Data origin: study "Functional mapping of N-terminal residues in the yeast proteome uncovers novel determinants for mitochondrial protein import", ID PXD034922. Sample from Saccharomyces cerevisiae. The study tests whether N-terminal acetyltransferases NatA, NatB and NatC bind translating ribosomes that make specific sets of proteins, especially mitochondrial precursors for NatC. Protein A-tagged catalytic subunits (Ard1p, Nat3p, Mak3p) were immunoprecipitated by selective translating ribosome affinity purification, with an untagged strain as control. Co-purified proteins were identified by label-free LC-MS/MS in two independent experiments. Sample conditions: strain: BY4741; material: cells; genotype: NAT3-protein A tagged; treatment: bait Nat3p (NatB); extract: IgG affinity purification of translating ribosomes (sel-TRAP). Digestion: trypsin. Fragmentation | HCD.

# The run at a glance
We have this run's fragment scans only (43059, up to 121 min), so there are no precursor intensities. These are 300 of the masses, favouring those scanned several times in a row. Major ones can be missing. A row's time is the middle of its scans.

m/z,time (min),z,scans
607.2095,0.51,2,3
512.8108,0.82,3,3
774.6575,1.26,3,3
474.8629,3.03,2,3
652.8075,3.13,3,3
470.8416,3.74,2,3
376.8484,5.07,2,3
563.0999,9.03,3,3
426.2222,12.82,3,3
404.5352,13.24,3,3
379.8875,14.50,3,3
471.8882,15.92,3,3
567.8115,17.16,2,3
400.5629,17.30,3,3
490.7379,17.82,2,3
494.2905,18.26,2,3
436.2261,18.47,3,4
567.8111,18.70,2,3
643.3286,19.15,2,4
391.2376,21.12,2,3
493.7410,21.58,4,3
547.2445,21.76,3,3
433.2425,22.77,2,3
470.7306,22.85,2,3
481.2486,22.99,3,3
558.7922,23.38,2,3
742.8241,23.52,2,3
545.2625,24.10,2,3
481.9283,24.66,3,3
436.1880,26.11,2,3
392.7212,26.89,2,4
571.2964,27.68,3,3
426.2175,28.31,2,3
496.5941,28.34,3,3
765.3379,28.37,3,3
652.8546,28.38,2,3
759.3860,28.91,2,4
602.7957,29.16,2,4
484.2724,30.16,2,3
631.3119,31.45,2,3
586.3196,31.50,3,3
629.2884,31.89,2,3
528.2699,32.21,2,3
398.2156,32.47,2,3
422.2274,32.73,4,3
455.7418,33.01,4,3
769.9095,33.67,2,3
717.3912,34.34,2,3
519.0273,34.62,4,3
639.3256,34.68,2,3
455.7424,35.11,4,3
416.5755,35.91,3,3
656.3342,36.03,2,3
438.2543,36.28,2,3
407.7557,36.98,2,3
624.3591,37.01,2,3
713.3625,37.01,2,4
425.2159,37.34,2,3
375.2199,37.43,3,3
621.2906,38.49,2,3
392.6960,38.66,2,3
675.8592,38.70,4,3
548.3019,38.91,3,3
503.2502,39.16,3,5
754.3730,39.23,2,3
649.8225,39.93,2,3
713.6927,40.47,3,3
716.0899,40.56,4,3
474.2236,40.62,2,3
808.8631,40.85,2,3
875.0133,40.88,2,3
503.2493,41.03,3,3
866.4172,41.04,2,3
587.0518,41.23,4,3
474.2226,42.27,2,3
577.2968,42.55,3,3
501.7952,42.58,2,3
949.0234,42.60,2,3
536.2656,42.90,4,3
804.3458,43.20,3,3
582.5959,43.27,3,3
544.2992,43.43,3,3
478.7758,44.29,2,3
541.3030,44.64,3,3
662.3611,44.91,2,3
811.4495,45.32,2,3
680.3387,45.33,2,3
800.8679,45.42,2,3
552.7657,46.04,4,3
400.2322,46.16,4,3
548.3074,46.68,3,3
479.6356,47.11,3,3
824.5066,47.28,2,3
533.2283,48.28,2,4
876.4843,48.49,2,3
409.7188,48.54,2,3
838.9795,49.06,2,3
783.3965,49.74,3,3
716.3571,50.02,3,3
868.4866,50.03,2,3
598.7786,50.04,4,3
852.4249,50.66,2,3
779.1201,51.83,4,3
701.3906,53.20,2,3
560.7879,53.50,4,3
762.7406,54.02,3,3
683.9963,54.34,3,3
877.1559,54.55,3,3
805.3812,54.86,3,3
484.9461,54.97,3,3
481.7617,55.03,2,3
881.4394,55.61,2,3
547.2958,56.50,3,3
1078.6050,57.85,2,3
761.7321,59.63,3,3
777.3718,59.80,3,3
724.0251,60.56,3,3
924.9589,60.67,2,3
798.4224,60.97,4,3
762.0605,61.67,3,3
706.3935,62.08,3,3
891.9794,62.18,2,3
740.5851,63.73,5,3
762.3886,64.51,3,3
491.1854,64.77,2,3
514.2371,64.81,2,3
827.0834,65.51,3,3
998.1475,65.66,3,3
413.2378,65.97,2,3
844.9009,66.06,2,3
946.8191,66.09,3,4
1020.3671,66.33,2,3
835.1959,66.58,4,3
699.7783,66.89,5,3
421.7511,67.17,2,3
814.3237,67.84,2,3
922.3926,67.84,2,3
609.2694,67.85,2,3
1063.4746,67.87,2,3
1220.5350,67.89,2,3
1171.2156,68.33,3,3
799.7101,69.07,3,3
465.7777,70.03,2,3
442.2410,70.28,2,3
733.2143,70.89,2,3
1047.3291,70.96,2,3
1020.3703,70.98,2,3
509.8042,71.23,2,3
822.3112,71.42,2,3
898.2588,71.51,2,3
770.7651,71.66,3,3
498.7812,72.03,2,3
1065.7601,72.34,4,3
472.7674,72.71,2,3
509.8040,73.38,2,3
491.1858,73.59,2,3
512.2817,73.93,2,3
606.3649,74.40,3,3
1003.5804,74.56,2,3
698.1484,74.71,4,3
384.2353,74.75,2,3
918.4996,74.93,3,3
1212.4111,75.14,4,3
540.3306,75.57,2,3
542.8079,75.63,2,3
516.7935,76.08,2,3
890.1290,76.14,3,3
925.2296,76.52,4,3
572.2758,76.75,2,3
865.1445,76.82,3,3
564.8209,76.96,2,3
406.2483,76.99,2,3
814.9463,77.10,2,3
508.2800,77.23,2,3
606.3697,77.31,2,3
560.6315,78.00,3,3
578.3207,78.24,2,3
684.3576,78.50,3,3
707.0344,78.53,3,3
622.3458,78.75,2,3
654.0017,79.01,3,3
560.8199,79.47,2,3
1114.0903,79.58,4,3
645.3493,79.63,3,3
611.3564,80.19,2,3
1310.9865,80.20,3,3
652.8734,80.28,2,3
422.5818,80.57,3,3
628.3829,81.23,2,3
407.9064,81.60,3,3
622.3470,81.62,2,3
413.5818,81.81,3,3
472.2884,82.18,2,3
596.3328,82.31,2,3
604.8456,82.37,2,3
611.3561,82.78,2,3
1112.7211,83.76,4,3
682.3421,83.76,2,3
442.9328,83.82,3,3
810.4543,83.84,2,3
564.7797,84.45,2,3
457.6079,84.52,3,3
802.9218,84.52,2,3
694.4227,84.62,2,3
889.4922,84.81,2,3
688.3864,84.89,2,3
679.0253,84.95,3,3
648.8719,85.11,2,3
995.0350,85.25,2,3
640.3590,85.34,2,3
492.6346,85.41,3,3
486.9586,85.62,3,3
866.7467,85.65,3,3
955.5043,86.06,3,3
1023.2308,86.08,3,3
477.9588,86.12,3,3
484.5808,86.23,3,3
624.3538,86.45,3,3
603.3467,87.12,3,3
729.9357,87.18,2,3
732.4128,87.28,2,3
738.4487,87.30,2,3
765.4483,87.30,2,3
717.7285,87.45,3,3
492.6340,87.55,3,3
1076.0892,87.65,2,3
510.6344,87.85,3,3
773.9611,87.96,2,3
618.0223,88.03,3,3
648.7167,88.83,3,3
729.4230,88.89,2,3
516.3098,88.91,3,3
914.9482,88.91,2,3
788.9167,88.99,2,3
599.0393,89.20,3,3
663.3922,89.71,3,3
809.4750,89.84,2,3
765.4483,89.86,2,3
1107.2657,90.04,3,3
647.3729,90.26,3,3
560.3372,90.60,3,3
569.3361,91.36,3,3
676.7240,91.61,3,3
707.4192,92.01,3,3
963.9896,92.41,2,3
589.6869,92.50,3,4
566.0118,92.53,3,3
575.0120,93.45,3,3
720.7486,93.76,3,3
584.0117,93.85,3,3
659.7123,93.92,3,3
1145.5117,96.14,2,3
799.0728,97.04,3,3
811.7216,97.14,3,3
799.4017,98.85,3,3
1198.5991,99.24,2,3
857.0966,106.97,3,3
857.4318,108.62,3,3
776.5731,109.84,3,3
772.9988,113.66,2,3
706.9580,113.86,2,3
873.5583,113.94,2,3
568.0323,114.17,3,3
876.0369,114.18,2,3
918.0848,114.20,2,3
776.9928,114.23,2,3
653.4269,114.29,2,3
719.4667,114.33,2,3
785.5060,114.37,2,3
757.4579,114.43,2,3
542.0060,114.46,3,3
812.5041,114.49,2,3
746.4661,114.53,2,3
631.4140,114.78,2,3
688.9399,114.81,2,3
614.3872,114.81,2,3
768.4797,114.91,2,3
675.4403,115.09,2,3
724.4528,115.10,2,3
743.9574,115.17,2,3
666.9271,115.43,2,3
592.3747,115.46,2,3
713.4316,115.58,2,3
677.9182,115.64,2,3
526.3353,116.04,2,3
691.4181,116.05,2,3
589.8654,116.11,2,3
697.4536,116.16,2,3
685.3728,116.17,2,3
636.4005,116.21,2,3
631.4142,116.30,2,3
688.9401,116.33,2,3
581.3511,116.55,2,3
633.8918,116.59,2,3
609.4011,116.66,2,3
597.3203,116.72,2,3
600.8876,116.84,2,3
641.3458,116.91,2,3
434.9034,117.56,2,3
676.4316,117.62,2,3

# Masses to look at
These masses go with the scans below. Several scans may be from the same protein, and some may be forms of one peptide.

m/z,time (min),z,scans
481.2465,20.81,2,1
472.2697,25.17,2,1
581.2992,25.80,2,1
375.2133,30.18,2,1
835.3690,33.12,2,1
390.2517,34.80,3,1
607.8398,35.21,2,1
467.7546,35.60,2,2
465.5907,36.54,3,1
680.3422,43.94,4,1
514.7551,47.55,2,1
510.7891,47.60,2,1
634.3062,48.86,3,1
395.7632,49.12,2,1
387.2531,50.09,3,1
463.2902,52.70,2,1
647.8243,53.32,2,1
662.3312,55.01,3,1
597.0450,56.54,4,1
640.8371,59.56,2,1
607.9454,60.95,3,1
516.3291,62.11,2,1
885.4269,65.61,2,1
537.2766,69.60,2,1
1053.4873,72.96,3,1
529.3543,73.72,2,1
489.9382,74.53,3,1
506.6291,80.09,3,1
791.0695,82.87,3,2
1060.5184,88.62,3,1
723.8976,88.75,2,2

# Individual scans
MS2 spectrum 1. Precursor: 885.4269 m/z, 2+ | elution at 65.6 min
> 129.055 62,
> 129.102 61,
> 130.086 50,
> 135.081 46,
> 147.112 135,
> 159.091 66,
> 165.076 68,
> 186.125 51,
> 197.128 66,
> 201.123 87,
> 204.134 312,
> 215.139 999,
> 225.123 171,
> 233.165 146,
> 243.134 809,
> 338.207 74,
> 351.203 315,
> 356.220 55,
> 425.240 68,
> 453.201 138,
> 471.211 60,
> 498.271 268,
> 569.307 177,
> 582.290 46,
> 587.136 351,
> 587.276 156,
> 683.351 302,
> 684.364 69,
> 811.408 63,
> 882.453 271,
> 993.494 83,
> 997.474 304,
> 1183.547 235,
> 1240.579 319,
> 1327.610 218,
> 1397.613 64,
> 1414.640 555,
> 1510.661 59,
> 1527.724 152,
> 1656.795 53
Peptide candidates:
- EIISSGWDAQNAFFGK (99%)
Interpreted peaks:
> 129.055 62 none,
> 129.102 61 y1-H2O,
> 130.086 50 y1-NH3,
> 135.081 46 none,
> 147.112 135 y1,
> 159.091 66 W immonium,
> 165.076 68 none,
> 186.125 51 y2-H2O,
> 197.128 66 none,
> 201.123 87 int. IS,
> 204.134 312 y2,
> 215.139 999 a2,
> 225.123 171 b2-H2O,
> 233.165 146 none,
> 243.134 809 b2,
> 338.207 74 b3-H2O,
> 351.203 315 y3,
> 356.220 55 b3,
> 425.240 68 b4-H2O,
> 453.201 138 none,
> 471.211 60 none,
> 498.271 268 y4,
> 569.307 177 y5,
> 582.290 46 none,
> 587.136 351 none,
> 587.276 156 none,
> 683.351 302 y6,
> 684.364 69 none,
> 811.408 63 y7,
> 882.453 271 y8,
> 993.494 83 none,
> 997.474 304 y9,
> 1183.547 235 y10,
> 1240.579 319 y11,
> 1327.610 218 y12,
> 1397.613 64 y13-NH3,
> 1414.640 555 y13,
> 1510.661 59 none,
> 1527.724 152 y14,
> 1656.795 53 none

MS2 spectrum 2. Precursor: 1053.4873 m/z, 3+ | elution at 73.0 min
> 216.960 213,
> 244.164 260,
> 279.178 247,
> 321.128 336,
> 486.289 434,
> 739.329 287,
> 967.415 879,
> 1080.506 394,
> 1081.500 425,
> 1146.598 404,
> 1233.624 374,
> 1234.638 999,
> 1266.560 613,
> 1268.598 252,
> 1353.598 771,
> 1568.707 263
Peptide candidates:
- APLPDHGGIQNDFDLNTSWIMNDSEFPK (90%)
Interpreted peaks:
> 216.960 213 none,
> 244.164 260 y2,
> 279.178 247 none,
> 321.128 336 none,
> 486.289 434 none,
> 739.329 287 b14 2+,
> 967.415 879 y8,
> 1080.506 394 y9,
> 1081.500 425 y9 isotope,
> 1146.598 404 none,
> 1233.624 374 none,
> 1234.638 999 none,
> 1266.560 613 y10,
> 1268.598 252 none,
> 1353.598 771 y11,
> 1568.707 263 y13

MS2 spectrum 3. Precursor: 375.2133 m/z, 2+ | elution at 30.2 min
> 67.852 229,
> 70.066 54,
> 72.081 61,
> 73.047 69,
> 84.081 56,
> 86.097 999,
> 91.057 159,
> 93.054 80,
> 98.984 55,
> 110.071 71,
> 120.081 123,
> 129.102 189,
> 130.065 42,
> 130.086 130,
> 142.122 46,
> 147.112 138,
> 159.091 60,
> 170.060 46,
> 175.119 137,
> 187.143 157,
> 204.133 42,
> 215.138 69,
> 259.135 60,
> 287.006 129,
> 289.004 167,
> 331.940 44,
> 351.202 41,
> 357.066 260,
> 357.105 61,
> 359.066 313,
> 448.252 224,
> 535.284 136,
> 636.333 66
Peptide candidates:
- ITSPFGK (99%)
Interpreted peaks:
> 67.852 229 none,
> 70.066 54 P immonium,
> 72.081 61 none,
> 73.047 69 none,
> 84.081 56 K-NH3 immonium,
> 86.097 999 L/I immonium,
> 91.057 159 none,
> 93.054 80 none,
> 98.984 55 none,
> 110.071 71 none,
> 120.081 123 F immonium,
> 129.102 189 y1-H2O,
> 130.065 42 none,
> 130.086 130 y1-NH3,
> 142.122 46 none,
> 147.112 138 y1,
> 159.091 60 none,
> 170.060 46 none,
> 175.119 137 none,
> 187.143 157 a2,
> 204.133 42 y2,
> 215.138 69 b2,
> 259.135 60 none,
> 287.006 129 none,
> 289.004 167 none,
> 331.940 44 none,
> 351.202 41 y3,
> 357.066 260 none,
> 357.105 61 none,
> 359.066 313 none,
> 448.252 224 y4,
> 535.284 136 y5,
> 636.333 66 y6

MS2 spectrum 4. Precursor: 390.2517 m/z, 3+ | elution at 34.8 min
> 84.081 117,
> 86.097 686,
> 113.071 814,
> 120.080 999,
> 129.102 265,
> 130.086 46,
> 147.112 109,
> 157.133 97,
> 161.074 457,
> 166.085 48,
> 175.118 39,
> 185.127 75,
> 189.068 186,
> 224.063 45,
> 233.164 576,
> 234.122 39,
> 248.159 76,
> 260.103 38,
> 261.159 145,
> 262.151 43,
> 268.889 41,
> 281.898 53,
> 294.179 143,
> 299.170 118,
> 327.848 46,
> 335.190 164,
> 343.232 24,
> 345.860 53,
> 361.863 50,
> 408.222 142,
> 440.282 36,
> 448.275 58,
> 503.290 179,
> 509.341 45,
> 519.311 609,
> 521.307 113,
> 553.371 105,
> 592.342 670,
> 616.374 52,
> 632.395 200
Peptide candidates:
- KTIPLILQSR (90%)
Interpreted peaks:
> 84.081 117 K-NH3 immonium,
> 86.097 686 L/I immonium,
> 113.071 814 none,
> 120.080 999 none,
> 129.102 265 none,
> 130.086 46 none,
> 147.112 109 none,
> 157.133 97 none,
> 161.074 457 none,
> 166.085 48 none,
> 175.118 39 y1,
> 185.127 75 none,
> 189.068 186 none,
> 224.063 45 none,
> 233.164 576 none,
> 234.122 39 none,
> 248.159 76 none,
> 260.103 38 none,
> 261.159 145 none,
> 262.151 43 y2,
> 268.889 41 none,
> 281.898 53 none,
> 294.179 143 none,
> 299.170 118 none,
> 327.848 46 none,
> 335.190 164 none,
> 343.232 24 b3,
> 345.860 53 none,
> 361.863 50 none,
> 408.222 142 none,
> 440.282 36 b4,
> 448.275 58 none,
> 503.290 179 y4,
> 509.341 45 none,
> 519.311 609 none,
> 521.307 113 none,
> 553.371 105 b5,
> 592.342 670 none,
> 616.374 52 y5,
> 632.395 200 none
Probably co-isolated: GMAINFK (2+), giving y1 147.112; b2 189.068; b3 260.103; y2 294.179; y3 408.222; y4 521.307; y5 592.342

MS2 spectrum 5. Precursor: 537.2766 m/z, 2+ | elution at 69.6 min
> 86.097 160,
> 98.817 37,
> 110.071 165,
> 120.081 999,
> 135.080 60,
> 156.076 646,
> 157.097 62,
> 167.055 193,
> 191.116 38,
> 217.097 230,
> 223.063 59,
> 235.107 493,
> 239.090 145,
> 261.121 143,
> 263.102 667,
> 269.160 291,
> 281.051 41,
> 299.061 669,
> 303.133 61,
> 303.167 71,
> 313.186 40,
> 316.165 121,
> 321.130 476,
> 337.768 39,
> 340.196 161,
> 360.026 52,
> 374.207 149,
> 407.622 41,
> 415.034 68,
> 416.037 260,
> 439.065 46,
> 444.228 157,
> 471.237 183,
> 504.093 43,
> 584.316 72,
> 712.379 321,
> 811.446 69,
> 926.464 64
Peptide candidates:
- FDVGALMALH (99%)
Interpreted peaks:
> 86.097 160 L/I immonium,
> 98.817 37 none,
> 110.071 165 H immonium,
> 120.081 999 F immonium,
> 135.080 60 none,
> 156.076 646 y1,
> 157.097 62 int. VG,
> 167.055 193 none,
> 191.116 38 none,
> 217.097 230 none,
> 223.063 59 none,
> 235.107 493 a2,
> 239.090 145 none,
> 261.121 143 none,
> 263.102 667 b2,
> 269.160 291 y2,
> 281.051 41 none,
> 299.061 669 none,
> 303.133 61 none,
> 303.167 71 none,
> 313.186 40 none,
> 316.165 121 int. ALM,
> 321.130 476 none,
> 337.768 39 none,
> 340.196 161 y3,
> 360.026 52 none,
> 374.207 149 none,
> 407.622 41 none,
> 415.034 68 none,
> 416.037 260 none,
> 439.065 46 none,
> 444.228 157 none,
> 471.237 183 y4,
> 504.093 43 none,
> 584.316 72 y5,
> 712.379 321 y7,
> 811.446 69 y8,
> 926.464 64 none

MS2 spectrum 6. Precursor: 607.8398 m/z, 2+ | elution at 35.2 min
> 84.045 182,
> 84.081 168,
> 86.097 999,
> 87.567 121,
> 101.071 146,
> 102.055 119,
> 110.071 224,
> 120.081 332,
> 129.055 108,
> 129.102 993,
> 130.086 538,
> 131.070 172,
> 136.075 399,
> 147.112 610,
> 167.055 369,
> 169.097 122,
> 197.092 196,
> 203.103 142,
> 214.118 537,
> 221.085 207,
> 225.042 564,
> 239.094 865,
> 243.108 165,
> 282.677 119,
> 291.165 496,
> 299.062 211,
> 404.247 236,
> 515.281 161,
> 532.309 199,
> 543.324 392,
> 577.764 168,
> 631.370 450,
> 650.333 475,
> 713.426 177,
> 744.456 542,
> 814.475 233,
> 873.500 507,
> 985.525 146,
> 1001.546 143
Peptide candidates:
- VNQELVQLGSK (99%)
Interpreted peaks:
> 84.045 182 E-H2O immonium,
> 84.081 168 K-NH3 immonium,
> 86.097 999 L/I immonium,
> 87.567 121 none,
> 101.071 146 Q immonium,
> 102.055 119 E immonium,
> 110.071 224 none,
> 120.081 332 none,
> 129.055 108 none,
> 129.102 993 y1-H2O,
> 130.086 538 y1-NH3,
> 131.070 172 none,
> 136.075 399 none,
> 147.112 610 y1,
> 167.055 369 none,
> 169.097 122 none,
> 197.092 196 b2-NH3,
> 203.103 142 none,
> 214.118 537 b2,
> 221.085 207 none,
> 225.042 564 none,
> 239.094 865 none,
> 243.108 165 int. NQ,
> 282.677 119 none,
> 291.165 496 y3,
> 299.062 211 none,
> 404.247 236 y4,
> 515.281 161 y5-NH3,
> 532.309 199 y5,
> 543.324 392 none,
> 577.764 168 none,
> 631.370 450 y6,
> 650.333 475 none,
> 713.426 177 none,
> 744.456 542 y7,
> 814.475 233 none,
> 873.500 507 y8,
> 985.525 146 none,
> 1001.546 143 y9

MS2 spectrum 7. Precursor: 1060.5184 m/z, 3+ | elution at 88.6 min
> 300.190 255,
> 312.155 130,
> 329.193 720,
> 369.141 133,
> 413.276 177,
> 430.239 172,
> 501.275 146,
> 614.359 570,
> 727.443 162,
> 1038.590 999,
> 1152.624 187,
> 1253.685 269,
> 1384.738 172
Peptide candidates:
- SVLLTGGDSLEEQFGMMMTNPDVIIATPGR (90%)
Interpreted peaks:
> 300.190 255 b3,
> 312.155 130 int. PDV,
> 329.193 720 y3,
> 369.141 133 none,
> 413.276 177 b4,
> 430.239 172 y4,
> 501.275 146 y5,
> 614.359 570 y6,
> 727.443 162 y7,
> 1038.590 999 y10,
> 1152.624 187 y11,
> 1253.685 269 y12,
> 1384.738 172 none

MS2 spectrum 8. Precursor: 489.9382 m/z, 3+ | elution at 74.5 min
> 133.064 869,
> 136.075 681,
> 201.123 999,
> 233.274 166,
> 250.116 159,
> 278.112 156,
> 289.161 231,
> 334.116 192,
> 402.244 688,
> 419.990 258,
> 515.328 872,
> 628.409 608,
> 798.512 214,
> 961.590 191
Peptide candidates:
- DIYNYGLIILNR as its M+1 isotope (99%)
Interpreted peaks:
> 133.064 869 none,
> 136.075 681 Y immonium,
> 201.123 999 a2,
> 233.274 166 none,
> 250.116 159 int. YN-CO,
> 278.112 156 int. YN,
> 289.161 231 y2,
> 334.116 192 none,
> 402.244 688 y3,
> 419.990 258 none,
> 515.328 872 y4,
> 628.409 608 y5,
> 798.512 214 y7,
> 961.590 191 y8

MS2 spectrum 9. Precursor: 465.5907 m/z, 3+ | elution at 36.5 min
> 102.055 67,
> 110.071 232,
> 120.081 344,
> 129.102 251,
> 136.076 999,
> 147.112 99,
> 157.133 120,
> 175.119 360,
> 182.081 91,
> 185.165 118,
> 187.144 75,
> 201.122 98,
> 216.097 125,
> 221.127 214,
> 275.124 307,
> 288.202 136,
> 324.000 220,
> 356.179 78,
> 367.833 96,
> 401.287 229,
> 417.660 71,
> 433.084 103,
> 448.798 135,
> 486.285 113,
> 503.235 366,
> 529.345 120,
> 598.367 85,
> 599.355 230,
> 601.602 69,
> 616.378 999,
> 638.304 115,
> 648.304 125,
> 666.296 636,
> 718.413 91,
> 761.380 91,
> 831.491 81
Peptide candidates:
- HHVEYISQLLR (99%)
Interpreted peaks:
> 102.055 67 E immonium,
> 110.071 232 H immonium,
> 120.081 344 none,
> 129.102 251 none,
> 136.076 999 Y immonium,
> 147.112 99 none,
> 157.133 120 none,
> 175.119 360 y1,
> 182.081 91 none,
> 185.165 118 none,
> 187.144 75 none,
> 201.122 98 int. IS,
> 216.097 125 int. SQ,
> 221.127 214 none,
> 275.124 307 b2,
> 288.202 136 y2,
> 324.000 220 none,
> 356.179 78 b3-H2O,
> 367.833 96 none,
> 401.287 229 y3,
> 417.660 71 none,
> 433.084 103 none,
> 448.798 135 none,
> 486.285 113 none,
> 503.235 366 b4,
> 529.345 120 y4,
> 598.367 85 y5-H2O,
> 599.355 230 y5-NH3,
> 601.602 69 none,
> 616.378 999 y5,
> 638.304 115 a5,
> 648.304 125 none,
> 666.296 636 b5,
> 718.413 91 none,
> 761.380 91 none,
> 831.491 81 none

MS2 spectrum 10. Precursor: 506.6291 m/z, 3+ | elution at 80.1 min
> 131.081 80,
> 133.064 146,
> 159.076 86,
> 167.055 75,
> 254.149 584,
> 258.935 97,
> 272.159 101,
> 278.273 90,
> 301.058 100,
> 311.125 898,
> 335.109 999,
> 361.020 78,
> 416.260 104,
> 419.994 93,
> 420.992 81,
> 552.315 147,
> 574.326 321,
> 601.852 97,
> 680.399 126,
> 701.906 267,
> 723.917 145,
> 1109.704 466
Peptide candidates: not identified

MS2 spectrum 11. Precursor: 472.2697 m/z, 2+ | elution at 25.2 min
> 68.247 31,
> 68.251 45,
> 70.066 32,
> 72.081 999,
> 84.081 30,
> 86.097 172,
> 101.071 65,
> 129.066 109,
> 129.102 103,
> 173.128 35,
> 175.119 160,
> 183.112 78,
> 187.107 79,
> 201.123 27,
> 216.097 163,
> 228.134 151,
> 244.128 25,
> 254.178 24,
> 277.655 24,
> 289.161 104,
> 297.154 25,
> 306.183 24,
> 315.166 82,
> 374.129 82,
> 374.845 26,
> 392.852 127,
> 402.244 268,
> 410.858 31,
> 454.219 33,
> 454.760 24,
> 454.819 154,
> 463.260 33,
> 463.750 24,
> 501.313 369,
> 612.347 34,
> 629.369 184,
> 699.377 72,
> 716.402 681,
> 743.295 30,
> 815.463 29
Peptide candidates:
- AGVSQVLNR (99%)
Interpreted peaks:
> 68.247 31 none,
> 68.251 45 none,
> 70.066 32 none,
> 72.081 999 V immonium,
> 84.081 30 none,
> 86.097 172 L/I immonium,
> 101.071 65 a2,
> 129.066 109 b2,
> 129.102 103 none,
> 173.128 35 none,
> 175.119 160 y1,
> 183.112 78 none,
> 187.107 79 int. VS,
> 201.123 27 none,
> 216.097 163 int. SQ,
> 228.134 151 b3,
> 244.128 25 int. GVS,
> 254.178 24 none,
> 277.655 24 none,
> 289.161 104 y2,
> 297.154 25 b4-H2O,
> 306.183 24 none,
> 315.166 82 b4,
> 374.129 82 none,
> 374.845 26 none,
> 392.852 127 none,
> 402.244 268 y3,
> 410.858 31 none,
> 454.219 33 none,
> 454.760 24 none,
> 454.819 154 none,
> 463.260 33 precursor-H2O 2+,
> 463.750 24 precursor-NH3 2+,
> 501.313 369 y4,
> 612.347 34 y5-NH3,
> 629.369 184 y5,
> 699.377 72 y6-NH3,
> 716.402 681 y6,
> 743.295 30 none,
> 815.463 29 y7

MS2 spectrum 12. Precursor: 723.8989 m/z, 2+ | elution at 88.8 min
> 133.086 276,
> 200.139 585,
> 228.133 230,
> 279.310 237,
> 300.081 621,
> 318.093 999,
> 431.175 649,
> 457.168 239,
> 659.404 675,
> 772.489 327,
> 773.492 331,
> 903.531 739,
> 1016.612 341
Peptide candidates:
- DSDILMLATNLLK (90%)
Interpreted peaks:
> 133.086 276 none,
> 200.139 585 int. NL-CO,
> 228.133 230 int. NL,
> 279.310 237 none,
> 300.081 621 b3-H2O,
> 318.093 999 b3,
> 431.175 649 b4,
> 457.168 239 none,
> 659.404 675 y6,
> 772.489 327 y7,
> 773.492 331 none,
> 903.531 739 y8,
> 1016.612 341 y9

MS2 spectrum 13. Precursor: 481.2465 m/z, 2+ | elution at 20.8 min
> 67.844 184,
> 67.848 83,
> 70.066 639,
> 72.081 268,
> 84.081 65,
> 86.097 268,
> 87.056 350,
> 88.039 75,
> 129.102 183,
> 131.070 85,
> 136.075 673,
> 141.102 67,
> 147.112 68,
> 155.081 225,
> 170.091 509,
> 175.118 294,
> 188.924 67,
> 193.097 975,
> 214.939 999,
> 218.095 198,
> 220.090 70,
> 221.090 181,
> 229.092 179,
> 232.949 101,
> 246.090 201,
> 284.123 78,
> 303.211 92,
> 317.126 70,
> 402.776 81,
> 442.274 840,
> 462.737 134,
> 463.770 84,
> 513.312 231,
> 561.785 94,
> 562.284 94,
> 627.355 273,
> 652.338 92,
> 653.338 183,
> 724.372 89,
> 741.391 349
Peptide candidates:
- GYNNAPGLR (99%)
Interpreted peaks:
> 67.844 184 none,
> 67.848 83 none,
> 70.066 639 P immonium,
> 72.081 268 none,
> 84.081 65 none,
> 86.097 268 L/I immonium,
> 87.056 350 N immonium,
> 88.039 75 none,
> 129.102 183 none,
> 131.070 85 none,
> 136.075 673 Y immonium,
> 141.102 67 none,
> 147.112 68 none,
> 155.081 225 int. PG,
> 170.091 509 none,
> 175.118 294 y1,
> 188.924 67 none,
> 193.097 975 a2,
> 214.939 999 none,
> 218.095 198 none,
> 220.090 70 none,
> 221.090 181 b2,
> 229.092 179 int. NN,
> 232.949 101 none,
> 246.090 201 none,
> 284.123 78 none,
> 303.211 92 none,
> 317.126 70 b3-H2O,
> 402.776 81 none,
> 442.274 840 y4,
> 462.737 134 none,
> 463.770 84 none,
> 513.312 231 y5,
> 561.785 94 none,
> 562.284 94 none,
> 627.355 273 y6,
> 652.338 92 none,
> 653.338 183 none,
> 724.372 89 y7-NH3,
> 741.391 349 y7

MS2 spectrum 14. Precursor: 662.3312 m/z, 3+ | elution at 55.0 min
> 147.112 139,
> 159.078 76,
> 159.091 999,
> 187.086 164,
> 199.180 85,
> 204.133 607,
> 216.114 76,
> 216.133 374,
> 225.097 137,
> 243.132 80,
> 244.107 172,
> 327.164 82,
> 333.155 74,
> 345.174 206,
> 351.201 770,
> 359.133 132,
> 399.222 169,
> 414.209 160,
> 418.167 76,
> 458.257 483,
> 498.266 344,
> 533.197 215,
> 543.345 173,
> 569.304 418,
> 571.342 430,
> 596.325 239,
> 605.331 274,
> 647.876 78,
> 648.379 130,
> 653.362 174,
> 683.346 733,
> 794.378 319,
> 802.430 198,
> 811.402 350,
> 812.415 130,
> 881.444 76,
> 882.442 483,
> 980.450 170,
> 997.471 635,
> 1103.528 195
Compared with scan 1, this peptide measures about 215.13 Da heavier. Recurring here: that scan's y2, y3, y4, y5, y6, y7, y8 and y9. Shifted by that mass: scan 1's b2 to 458.257 (b4 here), b3 to 571.342 (b5 here).
Peptide candidates:
- SKEIISSGWDAQNAFFGK (99%)
Interpreted peaks:
> 147.112 139 y1,
> 159.078 76 none,
> 159.091 999 W immonium,
> 187.086 164 none,
> 199.180 85 none,
> 204.133 607 y2,
> 216.114 76 int. GW-CO,
> 216.133 374 b2,
> 225.097 137 none,
> 243.132 80 int. EI,
> 244.107 172 int. GW,
> 327.164 82 b3-H2O,
> 333.155 74 int. NAF,
> 345.174 206 b3,
> 351.201 770 y3,
> 359.133 132 int. GWD,
> 399.222 169 none,
> 414.209 160 none,
> 418.167 76 int. SSGW,
> 458.257 483 b4,
> 498.266 344 y4,
> 533.197 215 none,
> 543.345 173 a5,
> 569.304 418 y5,
> 571.342 430 b5,
> 596.325 239 none,
> 605.331 274 none,
> 647.876 78 none,
> 648.379 130 none,
> 653.362 174 none,
> 683.346 733 y6,
> 794.378 319 y7-NH3,
> 802.430 198 b8,
> 811.402 350 y7,
> 812.415 130 none,
> 881.444 76 none,
> 882.442 483 y8,
> 980.450 170 y9-NH3,
> 997.471 635 y9,
> 1103.528 195 b10

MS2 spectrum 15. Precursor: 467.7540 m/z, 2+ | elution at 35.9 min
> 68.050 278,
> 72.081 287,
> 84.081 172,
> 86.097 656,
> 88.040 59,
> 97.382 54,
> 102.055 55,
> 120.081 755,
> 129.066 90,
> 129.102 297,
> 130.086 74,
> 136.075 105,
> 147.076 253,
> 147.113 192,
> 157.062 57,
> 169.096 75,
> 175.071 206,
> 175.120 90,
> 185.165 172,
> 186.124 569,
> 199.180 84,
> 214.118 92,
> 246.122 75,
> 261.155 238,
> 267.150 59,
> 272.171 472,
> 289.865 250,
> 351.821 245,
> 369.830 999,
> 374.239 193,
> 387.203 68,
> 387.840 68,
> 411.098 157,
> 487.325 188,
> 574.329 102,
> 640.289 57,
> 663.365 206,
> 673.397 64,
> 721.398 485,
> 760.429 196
Peptide candidates:
- SSSWLINK (99%)
Interpreted peaks:
> 68.050 278 none,
> 72.081 287 none,
> 84.081 172 K-NH3 immonium,
> 86.097 656 L/I immonium,
> 88.040 59 none,
> 97.382 54 none,
> 102.055 55 none,
> 120.081 755 none,
> 129.066 90 none,
> 129.102 297 y1-H2O,
> 130.086 74 y1-NH3,
> 136.075 105 none,
> 147.076 253 a2,
> 147.113 192 y1,
> 157.062 57 b2-H2O,
> 169.096 75 none,
> 175.071 206 b2,
> 175.120 90 none,
> 185.165 172 none,
> 186.124 569 none,
> 199.180 84 none,
> 214.118 92 none,
> 246.122 75 none,
> 261.155 238 y2,
> 267.150 59 none,
> 272.171 472 none,
> 289.865 250 none,
> 351.821 245 none,
> 369.830 999 none,
> 374.239 193 y3,
> 387.203 68 int. SWL,
> 387.840 68 none,
> 411.098 157 none,
> 487.325 188 y4,
> 574.329 102 none,
> 640.289 57 none,
> 663.365 206 none,
> 673.397 64 y5,
> 721.398 485 none,
> 760.429 196 y6

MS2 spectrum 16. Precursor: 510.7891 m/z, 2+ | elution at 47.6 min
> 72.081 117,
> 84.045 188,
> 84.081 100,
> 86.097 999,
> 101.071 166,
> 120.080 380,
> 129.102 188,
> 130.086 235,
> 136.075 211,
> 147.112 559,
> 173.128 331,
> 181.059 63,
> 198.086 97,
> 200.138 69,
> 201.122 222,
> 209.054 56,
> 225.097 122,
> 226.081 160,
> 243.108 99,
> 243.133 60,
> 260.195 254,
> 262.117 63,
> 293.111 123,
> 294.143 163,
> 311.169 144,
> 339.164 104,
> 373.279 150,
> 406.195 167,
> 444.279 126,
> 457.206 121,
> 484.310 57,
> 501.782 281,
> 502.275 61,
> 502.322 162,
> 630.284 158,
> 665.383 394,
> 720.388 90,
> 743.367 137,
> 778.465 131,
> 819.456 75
Peptide candidates:
- QNIYELIK (99%)
Interpreted peaks:
> 72.081 117 none,
> 84.045 188 E-H2O immonium,
> 84.081 100 K-NH3 immonium,
> 86.097 999 L/I immonium,
> 101.071 166 a1,
> 120.080 380 none,
> 129.102 188 y1-H2O,
> 130.086 235 y1-NH3,
> 136.075 211 Y immonium,
> 147.112 559 y1,
> 173.128 331 none,
> 181.059 63 none,
> 198.086 97 none,
> 200.138 69 none,
> 201.122 222 none,
> 209.054 56 none,
> 225.097 122 b2-H2O,
> 226.081 160 b2-NH3,
> 243.108 99 b2,
> 243.133 60 int. EL,
> 260.195 254 y2,
> 262.117 63 none,
> 293.111 123 int. YE,
> 294.143 163 none,
> 311.169 144 none,
> 339.164 104 b3-NH3,
> 373.279 150 y3,
> 406.195 167 int. IYE,
> 444.279 126 none,
> 457.206 121 none,
> 484.310 57 y4-H2O,
> 501.782 281 precursor-H2O 2+,
> 502.275 61 precursor-NH3 2+,
> 502.322 162 y4,
> 630.284 158 b5-H2O,
> 665.383 394 y5,
> 720.388 90 none,
> 743.367 137 b6-H2O,
> 778.465 131 y6,
> 819.456 75 none

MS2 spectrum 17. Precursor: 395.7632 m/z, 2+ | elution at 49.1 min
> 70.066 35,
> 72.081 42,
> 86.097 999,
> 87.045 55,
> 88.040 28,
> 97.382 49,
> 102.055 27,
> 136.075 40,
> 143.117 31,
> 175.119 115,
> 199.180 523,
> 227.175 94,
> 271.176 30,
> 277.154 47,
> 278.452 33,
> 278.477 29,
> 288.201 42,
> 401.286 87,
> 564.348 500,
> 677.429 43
Peptide candidates:
- LLKFAAK (65%)
- none of these (35%)
Interpreted peaks:
> 70.066 35 none,
> 72.081 42 none,
> 86.097 999 L/I immonium,
> 87.045 55 none,
> 88.040 28 none,
> 97.382 49 none,
> 102.055 27 none,
> 136.075 40 none,
> 143.117 31 none,
> 175.119 115 none,
> 199.180 523 a2,
> 227.175 94 b2,
> 271.176 30 y3-H2O,
> 277.154 47 none,
> 278.452 33 none,
> 278.477 29 none,
> 288.201 42 none,
> 401.286 87 none,
> 564.348 500 y5,
> 677.429 43 y6

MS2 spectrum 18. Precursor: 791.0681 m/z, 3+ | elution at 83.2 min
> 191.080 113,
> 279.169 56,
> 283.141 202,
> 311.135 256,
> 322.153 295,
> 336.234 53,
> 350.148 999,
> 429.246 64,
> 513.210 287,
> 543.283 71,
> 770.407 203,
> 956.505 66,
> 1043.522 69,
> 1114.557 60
Peptide candidates:
- ENSTADLLVNSLASWVQNPNAK (90%)
Interpreted peaks:
> 191.080 113 none,
> 279.169 56 none,
> 283.141 202 none,
> 311.135 256 none,
> 322.153 295 none,
> 336.234 53 none,
> 350.148 999 none,
> 429.246 64 y4,
> 513.210 287 none,
> 543.283 71 y5,
> 770.407 203 y7,
> 956.505 66 y8,
> 1043.522 69 y9,
> 1114.557 60 y10

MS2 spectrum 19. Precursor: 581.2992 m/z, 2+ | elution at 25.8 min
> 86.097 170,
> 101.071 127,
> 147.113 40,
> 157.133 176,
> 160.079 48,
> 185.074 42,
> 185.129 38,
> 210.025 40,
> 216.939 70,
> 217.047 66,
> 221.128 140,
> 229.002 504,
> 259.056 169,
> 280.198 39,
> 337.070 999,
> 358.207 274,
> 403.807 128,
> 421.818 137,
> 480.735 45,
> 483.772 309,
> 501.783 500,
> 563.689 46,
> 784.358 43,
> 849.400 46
Peptide candidates:
- ALQNETFPNK (90%)
Interpreted peaks:
> 86.097 170 L/I immonium,
> 101.071 127 Q immonium,
> 147.113 40 y1,
> 157.133 176 a2,
> 160.079 48 none,
> 185.074 42 none,
> 185.129 38 b2,
> 210.025 40 none,
> 216.939 70 none,
> 217.047 66 none,
> 221.128 140 none,
> 229.002 504 none,
> 259.056 169 none,
> 280.198 39 none,
> 337.070 999 none,
> 358.207 274 y3,
> 403.807 128 none,
> 421.818 137 none,
> 480.735 45 none,
> 483.772 309 none,
> 501.783 500 none,
> 563.689 46 none,
> 784.358 43 none,
> 849.400 46 y7

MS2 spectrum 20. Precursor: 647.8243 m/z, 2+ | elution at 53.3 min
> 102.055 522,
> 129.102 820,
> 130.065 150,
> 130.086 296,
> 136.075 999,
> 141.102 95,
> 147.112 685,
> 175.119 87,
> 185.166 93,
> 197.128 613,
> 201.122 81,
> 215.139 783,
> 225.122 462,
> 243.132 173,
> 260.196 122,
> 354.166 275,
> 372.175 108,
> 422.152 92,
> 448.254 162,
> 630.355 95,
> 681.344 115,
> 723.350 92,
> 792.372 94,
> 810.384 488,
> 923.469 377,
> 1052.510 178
Peptide candidates:
- ELELEEEYLK (99%)
Interpreted peaks:
> 102.055 522 a1,
> 129.102 820 y1-H2O,
> 130.065 150 none,
> 130.086 296 y1-NH3,
> 136.075 999 Y immonium,
> 141.102 95 none,
> 147.112 685 y1,
> 175.119 87 none,
> 185.166 93 none,
> 197.128 613 none,
> 201.122 81 none,
> 215.139 783 a2,
> 225.122 462 b2-H2O,
> 243.132 173 b2,
> 260.196 122 y2,
> 354.166 275 b3-H2O,
> 372.175 108 b3,
> 422.152 92 int. EEY,
> 448.254 162 none,
> 630.355 95 none,
> 681.344 115 y5,
> 723.350 92 none,
> 792.372 94 y6-H2O,
> 810.384 488 y6,
> 923.469 377 y7,
> 1052.510 178 y8

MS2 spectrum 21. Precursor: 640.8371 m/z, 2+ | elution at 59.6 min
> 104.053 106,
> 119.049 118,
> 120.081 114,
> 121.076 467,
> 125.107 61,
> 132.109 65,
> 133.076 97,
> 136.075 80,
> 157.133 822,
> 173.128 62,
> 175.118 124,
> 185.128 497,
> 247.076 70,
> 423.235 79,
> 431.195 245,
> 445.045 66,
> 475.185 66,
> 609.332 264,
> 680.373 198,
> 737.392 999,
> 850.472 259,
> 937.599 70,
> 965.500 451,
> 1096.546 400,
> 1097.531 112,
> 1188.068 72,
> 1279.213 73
Peptide candidates:
- AIMDLGASVTFR (99%)
Interpreted peaks:
> 104.053 106 M immonium,
> 119.049 118 none,
> 120.081 114 F immonium,
> 121.076 467 none,
> 125.107 61 none,
> 132.109 65 none,
> 133.076 97 none,
> 136.075 80 none,
> 157.133 822 a2,
> 173.128 62 none,
> 175.118 124 y1,
> 185.128 497 b2,
> 247.076 70 int. MD,
> 423.235 79 y3,
> 431.195 245 b4,
> 445.045 66 none,
> 475.185 66 none,
> 609.332 264 y5,
> 680.373 198 y6,
> 737.392 999 y7,
> 850.472 259 y8,
> 937.599 70 none,
> 965.500 451 y9,
> 1096.546 400 y10,
> 1097.531 112 none,
> 1188.068 72 none,
> 1279.213 73 none

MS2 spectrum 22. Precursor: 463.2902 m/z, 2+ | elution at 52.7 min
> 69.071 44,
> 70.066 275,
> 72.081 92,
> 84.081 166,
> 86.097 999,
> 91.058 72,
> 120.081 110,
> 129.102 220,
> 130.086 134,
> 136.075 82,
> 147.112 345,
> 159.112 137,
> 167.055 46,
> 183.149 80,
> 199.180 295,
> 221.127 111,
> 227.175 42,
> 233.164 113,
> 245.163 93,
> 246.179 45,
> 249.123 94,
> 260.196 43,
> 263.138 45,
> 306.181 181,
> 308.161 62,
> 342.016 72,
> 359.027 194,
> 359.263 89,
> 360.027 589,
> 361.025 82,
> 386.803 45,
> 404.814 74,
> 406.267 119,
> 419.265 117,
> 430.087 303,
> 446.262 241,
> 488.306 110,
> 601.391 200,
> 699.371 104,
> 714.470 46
Peptide candidates:
- NPLLELVK (99%)
Interpreted peaks:
> 69.071 44 none,
> 70.066 275 P immonium,
> 72.081 92 V immonium,
> 84.081 166 K-NH3 immonium,
> 86.097 999 L/I immonium,
> 91.058 72 none,
> 120.081 110 none,
> 129.102 220 y1-H2O,
> 130.086 134 y1-NH3,
> 136.075 82 none,
> 147.112 345 y1,
> 159.112 137 none,
> 167.055 46 none,
> 183.149 80 none,
> 199.180 295 none,
> 221.127 111 none,
> 227.175 42 none,
> 233.164 113 none,
> 245.163 93 none,
> 246.179 45 y2,
> 249.123 94 none,
> 260.196 43 none,
> 263.138 45 none,
> 306.181 181 none,
> 308.161 62 b3-NH3,
> 342.016 72 none,
> 359.027 194 none,
> 359.263 89 y3,
> 360.027 589 none,
> 361.025 82 none,
> 386.803 45 none,
> 404.814 74 none,
> 406.267 119 y7 2+,
> 419.265 117 none,
> 430.087 303 none,
> 446.262 241 none,
> 488.306 110 y4,
> 601.391 200 y5,
> 699.371 104 none,
> 714.470 46 y6

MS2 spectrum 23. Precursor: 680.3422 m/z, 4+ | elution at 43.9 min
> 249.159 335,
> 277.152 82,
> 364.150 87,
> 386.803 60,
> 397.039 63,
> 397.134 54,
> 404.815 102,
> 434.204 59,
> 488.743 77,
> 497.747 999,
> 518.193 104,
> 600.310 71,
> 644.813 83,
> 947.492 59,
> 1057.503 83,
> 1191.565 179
Peptide candidates:
- IYVTKPMVNESDGVTHALYPQEAR (60%)
- none of these (40%)
Interpreted peaks:
> 249.159 335 a2,
> 277.152 82 b2,
> 364.150 87 none,
> 386.803 60 none,
> 397.039 63 none,
> 397.134 54 none,
> 404.815 102 none,
> 434.204 59 none,
> 488.743 77 none,
> 497.747 999 none,
> 518.193 104 none,
> 600.310 71 y5,
> 644.813 83 none,
> 947.492 59 y8,
> 1057.503 83 y19 2+,
> 1191.565 179 none

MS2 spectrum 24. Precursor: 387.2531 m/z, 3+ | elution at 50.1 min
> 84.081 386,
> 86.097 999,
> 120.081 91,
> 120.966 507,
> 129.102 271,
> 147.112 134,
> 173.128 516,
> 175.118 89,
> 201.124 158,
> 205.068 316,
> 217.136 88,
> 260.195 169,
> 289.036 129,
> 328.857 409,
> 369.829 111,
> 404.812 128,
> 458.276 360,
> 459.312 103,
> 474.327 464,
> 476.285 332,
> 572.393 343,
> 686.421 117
Peptide candidates:
- KFLSPLLTLK (90%)
Interpreted peaks:
> 84.081 386 K-NH3 immonium,
> 86.097 999 L/I immonium,
> 120.081 91 F immonium,
> 120.966 507 none,
> 129.102 271 y1-H2O,
> 147.112 134 y1,
> 173.128 516 int. LS-CO,
> 175.118 89 none,
> 201.124 158 int. LS,
> 205.068 316 none,
> 217.136 88 none,
> 260.195 169 y2,
> 289.036 129 none,
> 328.857 409 none,
> 369.829 111 none,
> 404.812 128 none,
> 458.276 360 b4-H2O,
> 459.312 103 none,
> 474.327 464 y4,
> 476.285 332 b4,
> 572.393 343 none,
> 686.421 117 b6

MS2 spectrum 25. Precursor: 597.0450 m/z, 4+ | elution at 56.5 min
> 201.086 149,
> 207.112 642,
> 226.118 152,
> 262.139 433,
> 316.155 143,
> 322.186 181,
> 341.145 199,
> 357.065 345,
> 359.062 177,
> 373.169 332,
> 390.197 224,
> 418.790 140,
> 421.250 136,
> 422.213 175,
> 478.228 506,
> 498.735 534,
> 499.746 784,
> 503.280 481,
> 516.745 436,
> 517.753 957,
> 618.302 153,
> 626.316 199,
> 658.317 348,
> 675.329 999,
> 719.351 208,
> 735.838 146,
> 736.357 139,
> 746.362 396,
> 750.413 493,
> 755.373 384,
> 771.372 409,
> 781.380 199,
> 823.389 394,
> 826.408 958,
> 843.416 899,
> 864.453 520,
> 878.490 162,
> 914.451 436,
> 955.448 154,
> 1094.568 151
Peptide candidates:
- SFKDPTFFLSHYAPAGDIQDK as its M+1 isotope (99%)
Interpreted peaks:
> 201.086 149 none,
> 207.112 642 a2,
> 226.118 152 int. PAG,
> 262.139 433 y2,
> 316.155 143 none,
> 322.186 181 none,
> 341.145 199 int. PAGD,
> 357.065 345 none,
> 359.062 177 none,
> 373.169 332 y3-NH3,
> 390.197 224 y3,
> 418.790 140 none,
> 421.250 136 none,
> 422.213 175 y8 2+,
> 478.228 506 b4,
> 498.735 534 none,
> 499.746 784 none,
> 503.280 481 y4,
> 516.745 436 none,
> 517.753 957 none,
> 618.302 153 y5,
> 626.316 199 none,
> 658.317 348 b6-H2O,
> 675.329 999 y6,
> 719.351 208 none,
> 735.838 146 none,
> 736.357 139 none,
> 746.362 396 y7,
> 750.413 493 none,
> 755.373 384 none,
> 771.372 409 b13 2+,
> 781.380 199 y14 2+,
> 823.389 394 b7,
> 826.408 958 none,
> 843.416 899 y8,
> 864.453 520 none,
> 878.490 162 none,
> 914.451 436 y9,
> 955.448 154 none,
> 1094.568 151 none

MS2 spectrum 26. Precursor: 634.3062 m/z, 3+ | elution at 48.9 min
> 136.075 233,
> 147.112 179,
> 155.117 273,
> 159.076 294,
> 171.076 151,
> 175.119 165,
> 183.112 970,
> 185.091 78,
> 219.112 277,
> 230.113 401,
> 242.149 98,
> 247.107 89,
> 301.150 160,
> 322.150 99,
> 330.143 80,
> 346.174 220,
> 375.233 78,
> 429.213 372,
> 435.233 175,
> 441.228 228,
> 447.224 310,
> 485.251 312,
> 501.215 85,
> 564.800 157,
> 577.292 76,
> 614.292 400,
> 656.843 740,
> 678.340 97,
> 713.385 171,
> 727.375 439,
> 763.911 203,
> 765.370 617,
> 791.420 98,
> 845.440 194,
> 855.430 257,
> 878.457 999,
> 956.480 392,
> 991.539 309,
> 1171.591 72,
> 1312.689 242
Peptide candidates:
- TGAATAAENSATQLEFYR (99%)
Interpreted peaks:
> 136.075 233 Y immonium,
> 147.112 179 none,
> 155.117 273 none,
> 159.076 294 b2,
> 171.076 151 none,
> 175.119 165 y1,
> 183.112 970 none,
> 185.091 78 none,
> 219.112 277 none,
> 230.113 401 b3,
> 242.149 98 none,
> 247.107 89 none,
> 301.150 160 b4,
> 322.150 99 none,
> 330.143 80 none,
> 346.174 220 none,
> 375.233 78 none,
> 429.213 372 none,
> 435.233 175 none,
> 441.228 228 none,
> 447.224 310 none,
> 485.251 312 y3,
> 501.215 85 none,
> 564.800 157 none,
> 577.292 76 none,
> 614.292 400 y4,
> 656.843 740 none,
> 678.340 97 none,
> 713.385 171 none,
> 727.375 439 y5,
> 763.911 203 none,
> 765.370 617 none,
> 791.420 98 none,
> 845.440 194 none,
> 855.430 257 y6,
> 878.457 999 none,
> 956.480 392 y7,
> 991.539 309 none,
> 1171.591 72 none,
> 1312.689 242 none

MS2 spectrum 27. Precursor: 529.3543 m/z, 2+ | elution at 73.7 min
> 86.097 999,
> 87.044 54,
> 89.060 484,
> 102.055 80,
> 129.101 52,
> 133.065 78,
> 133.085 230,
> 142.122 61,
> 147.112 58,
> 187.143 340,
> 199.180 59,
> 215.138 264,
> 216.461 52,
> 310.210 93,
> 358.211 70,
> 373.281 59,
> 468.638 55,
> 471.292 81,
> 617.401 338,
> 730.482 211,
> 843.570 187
Peptide candidates:
- LTILPFLIK (99%)
Interpreted peaks:
> 86.097 999 L/I immonium,
> 87.044 54 none,
> 89.060 484 none,
> 102.055 80 none,
> 129.101 52 y1-H2O,
> 133.065 78 none,
> 133.085 230 none,
> 142.122 61 none,
> 147.112 58 y1,
> 187.143 340 a2,
> 199.180 59 none,
> 215.138 264 b2,
> 216.461 52 none,
> 310.210 93 b3-H2O,
> 358.211 70 int. LPF,
> 373.281 59 y3,
> 468.638 55 none,
> 471.292 81 int. ILPF,
> 617.401 338 y5,
> 730.482 211 y6,
> 843.570 187 y7

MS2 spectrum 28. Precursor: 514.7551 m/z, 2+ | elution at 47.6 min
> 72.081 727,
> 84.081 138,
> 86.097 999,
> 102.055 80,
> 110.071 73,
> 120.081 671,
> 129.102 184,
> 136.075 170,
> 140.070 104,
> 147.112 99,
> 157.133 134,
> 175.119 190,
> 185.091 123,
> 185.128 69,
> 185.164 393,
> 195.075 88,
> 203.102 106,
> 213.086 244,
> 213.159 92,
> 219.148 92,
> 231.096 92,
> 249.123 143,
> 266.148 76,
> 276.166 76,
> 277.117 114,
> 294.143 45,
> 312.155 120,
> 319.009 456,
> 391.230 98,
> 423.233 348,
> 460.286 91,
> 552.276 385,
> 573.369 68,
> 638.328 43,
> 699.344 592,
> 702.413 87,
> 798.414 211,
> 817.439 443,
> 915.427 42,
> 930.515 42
Peptide candidates:
- ETVFEFTR (99%)
Interpreted peaks:
> 72.081 727 V immonium,
> 84.081 138 none,
> 86.097 999 none,
> 102.055 80 a1,
> 110.071 73 none,
> 120.081 671 F immonium,
> 129.102 184 none,
> 136.075 170 none,
> 140.070 104 none,
> 147.112 99 none,
> 157.133 134 none,
> 175.119 190 y1,
> 185.091 123 none,
> 185.128 69 none,
> 185.164 393 none,
> 195.075 88 none,
> 203.102 106 a2,
> 213.086 244 b2-H2O,
> 213.159 92 none,
> 219.148 92 none,
> 231.096 92 b2,
> 249.123 143 int. FT,
> 266.148 76 none,
> 276.166 76 y2,
> 277.117 114 int. FE,
> 294.143 45 none,
> 312.155 120 b3-H2O,
> 319.009 456 none,
> 391.230 98 none,
> 423.233 348 y3,
> 460.286 91 none,
> 552.276 385 y4,
> 573.369 68 none,
> 638.328 43 none,
> 699.344 592 y5,
> 702.413 87 none,
> 798.414 211 y6,
> 817.439 443 none,
> 915.427 42 none,
> 930.515 42 none

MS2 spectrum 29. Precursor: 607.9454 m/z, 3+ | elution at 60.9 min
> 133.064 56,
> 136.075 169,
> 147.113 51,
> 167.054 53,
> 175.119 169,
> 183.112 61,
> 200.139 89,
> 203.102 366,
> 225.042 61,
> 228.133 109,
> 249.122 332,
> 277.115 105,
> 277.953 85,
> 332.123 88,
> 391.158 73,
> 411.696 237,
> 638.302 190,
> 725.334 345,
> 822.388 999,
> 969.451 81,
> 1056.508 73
Peptide candidates:
- FENLDFSFPSYYHR (99%)
Interpreted peaks:
> 133.064 56 none,
> 136.075 169 Y immonium,
> 147.113 51 none,
> 167.054 53 none,
> 175.119 169 y1,
> 183.112 61 none,
> 200.139 89 int. NL-CO,
> 203.102 366 none,
> 225.042 61 none,
> 228.133 109 int. NL,
> 249.122 332 a2,
> 277.115 105 b2,
> 277.953 85 none,
> 332.123 88 none,
> 391.158 73 b3,
> 411.696 237 y6 2+,
> 638.302 190 y4,
> 725.334 345 y5,
> 822.388 999 y6,
> 969.451 81 y7,
> 1056.508 73 none

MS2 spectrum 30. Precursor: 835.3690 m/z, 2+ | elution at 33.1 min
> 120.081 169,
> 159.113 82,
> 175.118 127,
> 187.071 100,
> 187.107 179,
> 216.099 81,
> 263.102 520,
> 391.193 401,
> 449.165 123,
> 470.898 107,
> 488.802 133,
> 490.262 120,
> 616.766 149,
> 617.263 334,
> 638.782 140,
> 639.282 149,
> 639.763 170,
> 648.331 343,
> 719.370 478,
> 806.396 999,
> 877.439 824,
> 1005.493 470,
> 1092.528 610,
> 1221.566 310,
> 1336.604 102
Peptide candidates:
- FDADESQASASAVTDR (99%)
Interpreted peaks:
> 120.081 169 F immonium,
> 159.113 82 none,
> 175.118 127 y1,
> 187.071 100 int. DA,
> 187.107 179 none,
> 216.099 81 int. SQ,
> 263.102 520 b2,
> 391.193 401 y3,
> 449.165 123 b4,
> 470.898 107 none,
> 488.802 133 none,
> 490.262 120 y4,
> 616.766 149 none,
> 617.263 334 none,
> 638.782 140 none,
> 639.282 149 none,
> 639.763 170 none,
> 648.331 343 y6,
> 719.370 478 y7,
> 806.396 999 y8,
> 877.439 824 y9,
> 1005.493 470 y10,
> 1092.528 610 y11,
> 1221.566 310 y12,
> 1336.604 102 y13

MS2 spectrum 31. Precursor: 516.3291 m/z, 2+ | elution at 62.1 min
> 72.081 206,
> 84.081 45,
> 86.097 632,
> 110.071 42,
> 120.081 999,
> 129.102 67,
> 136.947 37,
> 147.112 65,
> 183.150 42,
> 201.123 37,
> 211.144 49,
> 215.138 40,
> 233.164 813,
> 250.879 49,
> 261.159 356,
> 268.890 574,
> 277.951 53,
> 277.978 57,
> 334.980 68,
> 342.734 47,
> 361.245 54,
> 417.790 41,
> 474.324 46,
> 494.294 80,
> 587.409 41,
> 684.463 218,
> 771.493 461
Peptide candidates:
- FLSPLLTLK (99%)
Interpreted peaks:
> 72.081 206 none,
> 84.081 45 K-NH3 immonium,
> 86.097 632 L/I immonium,
> 110.071 42 none,
> 120.081 999 F immonium,
> 129.102 67 y1-H2O,
> 136.947 37 none,
> 147.112 65 y1,
> 183.150 42 none,
> 201.123 37 int. LS,
> 211.144 49 int. PL,
> 215.138 40 int. LT,
> 233.164 813 a2,
> 250.879 49 none,
> 261.159 356 b2,
> 268.890 574 none,
> 277.951 53 none,
> 277.978 57 none,
> 334.980 68 none,
> 342.734 47 y6 2+,
> 361.245 54 y3,
> 417.790 41 none,
> 474.324 46 y4,
> 494.294 80 none,
> 587.409 41 y5,
> 684.463 218 y6,
> 771.493 461 y7

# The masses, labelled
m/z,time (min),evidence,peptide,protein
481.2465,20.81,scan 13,GYNNAPGLR,DBP10
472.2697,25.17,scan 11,AGVSQVLNR,RPB2
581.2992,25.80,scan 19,ALQNETFPNK,POL2
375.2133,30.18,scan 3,ITSPFGK,MNN1
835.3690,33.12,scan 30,FDADESQASASAVTDR,BUD21
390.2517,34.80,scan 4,KTIPLILQSR,DBP10
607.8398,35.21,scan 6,VNQELVQLGSK,NNF2
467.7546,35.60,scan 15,SSSWLINK,MNN1
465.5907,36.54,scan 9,HHVEYISQLLR,DBP10
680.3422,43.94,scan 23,IYVTKPMVNESDGVTHALYPQEAR (uncertain),"RPB2, if the peptide is right"
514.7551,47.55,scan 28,ETVFEFTR,DBP10
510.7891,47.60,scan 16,QNIYELIK,DCP1
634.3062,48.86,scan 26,TGAATAAENSATQLEFYR,DCP1
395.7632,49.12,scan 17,LLKFAAK (uncertain),"VAS1, if the peptide is right"
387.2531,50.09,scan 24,KFLSPLLTLK,NNF2
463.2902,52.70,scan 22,NPLLELVK,POL2
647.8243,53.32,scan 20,ELELEEEYLK,NNF2
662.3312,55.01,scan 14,SKEIISSGWDAQNAFFGK,DBP10
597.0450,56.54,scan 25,SFKDPTFFLSHYAPAGDIQDK as its M+1 isotope,DBP10
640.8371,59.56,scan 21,AIMDLGASVTFR,POL2
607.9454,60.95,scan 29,FENLDFSFPSYYHR,NNF2
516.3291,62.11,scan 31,FLSPLLTLK,NNF2
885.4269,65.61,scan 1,EIISSGWDAQNAFFGK,DBP10
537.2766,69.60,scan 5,FDVGALMALH,RPS1A (or a close relative)
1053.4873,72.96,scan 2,APLPDHGGIQNDFDLNTSWIMNDSEFPK,POL2
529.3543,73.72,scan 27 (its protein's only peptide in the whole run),LTILPFLIK,TPP1 (rests on one peptide)
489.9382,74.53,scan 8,DIYNYGLIILNR as its M+1 isotope,DCP1
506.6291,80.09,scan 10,not assigned,-
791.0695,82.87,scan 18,ENSTADLLVNSLASWVQNPNAK,POL2
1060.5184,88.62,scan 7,SVLLTGGDSLEEQFGMMMTNPDVIIATPGR,DBP10
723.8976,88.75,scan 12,DSDILMLATNLLK,APL5

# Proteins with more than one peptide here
- Scans 1, 4, 7, 9, 13, 14, 25 and 28: 8 peptides of ATP-dependent RNA helicase DBP10 (DBP10, Q12389). These scans cover residues 166-175, 238-267, 443-453, 649-666, 686-693, 782-802 and 955-963 of its 995 residues.
- Scans 2, 18, 19, 21 and 22: 5 peptides of DNA polymerase epsilon catalytic subunit A (POL2, P21951). These scans cover residues 703-712, 1437-1448, 1693-1720, 1805-1826 and 2049-2056 of its 2222 residues.
- Scans 3 and 15: 2 peptides of Alpha-1,3-mannosyltransferase MNN1 (MNN1, P39106). These scans cover residues 100-107 and 267-273 of its 762 residues.
- Scans 6, 20, 24, 29 and 31: 5 peptides of Protein NNF2 (NNF2, P53253). These scans cover residues 697-720, 804-813 and 846-856 of its 936 residues.
- Scans 8, 16 and 26: 3 peptides of mRNA-decapping enzyme subunit 1 (DCP1, Q12517). These scans cover residues 2-19, 136-147 and 212-219 of its 231 residues.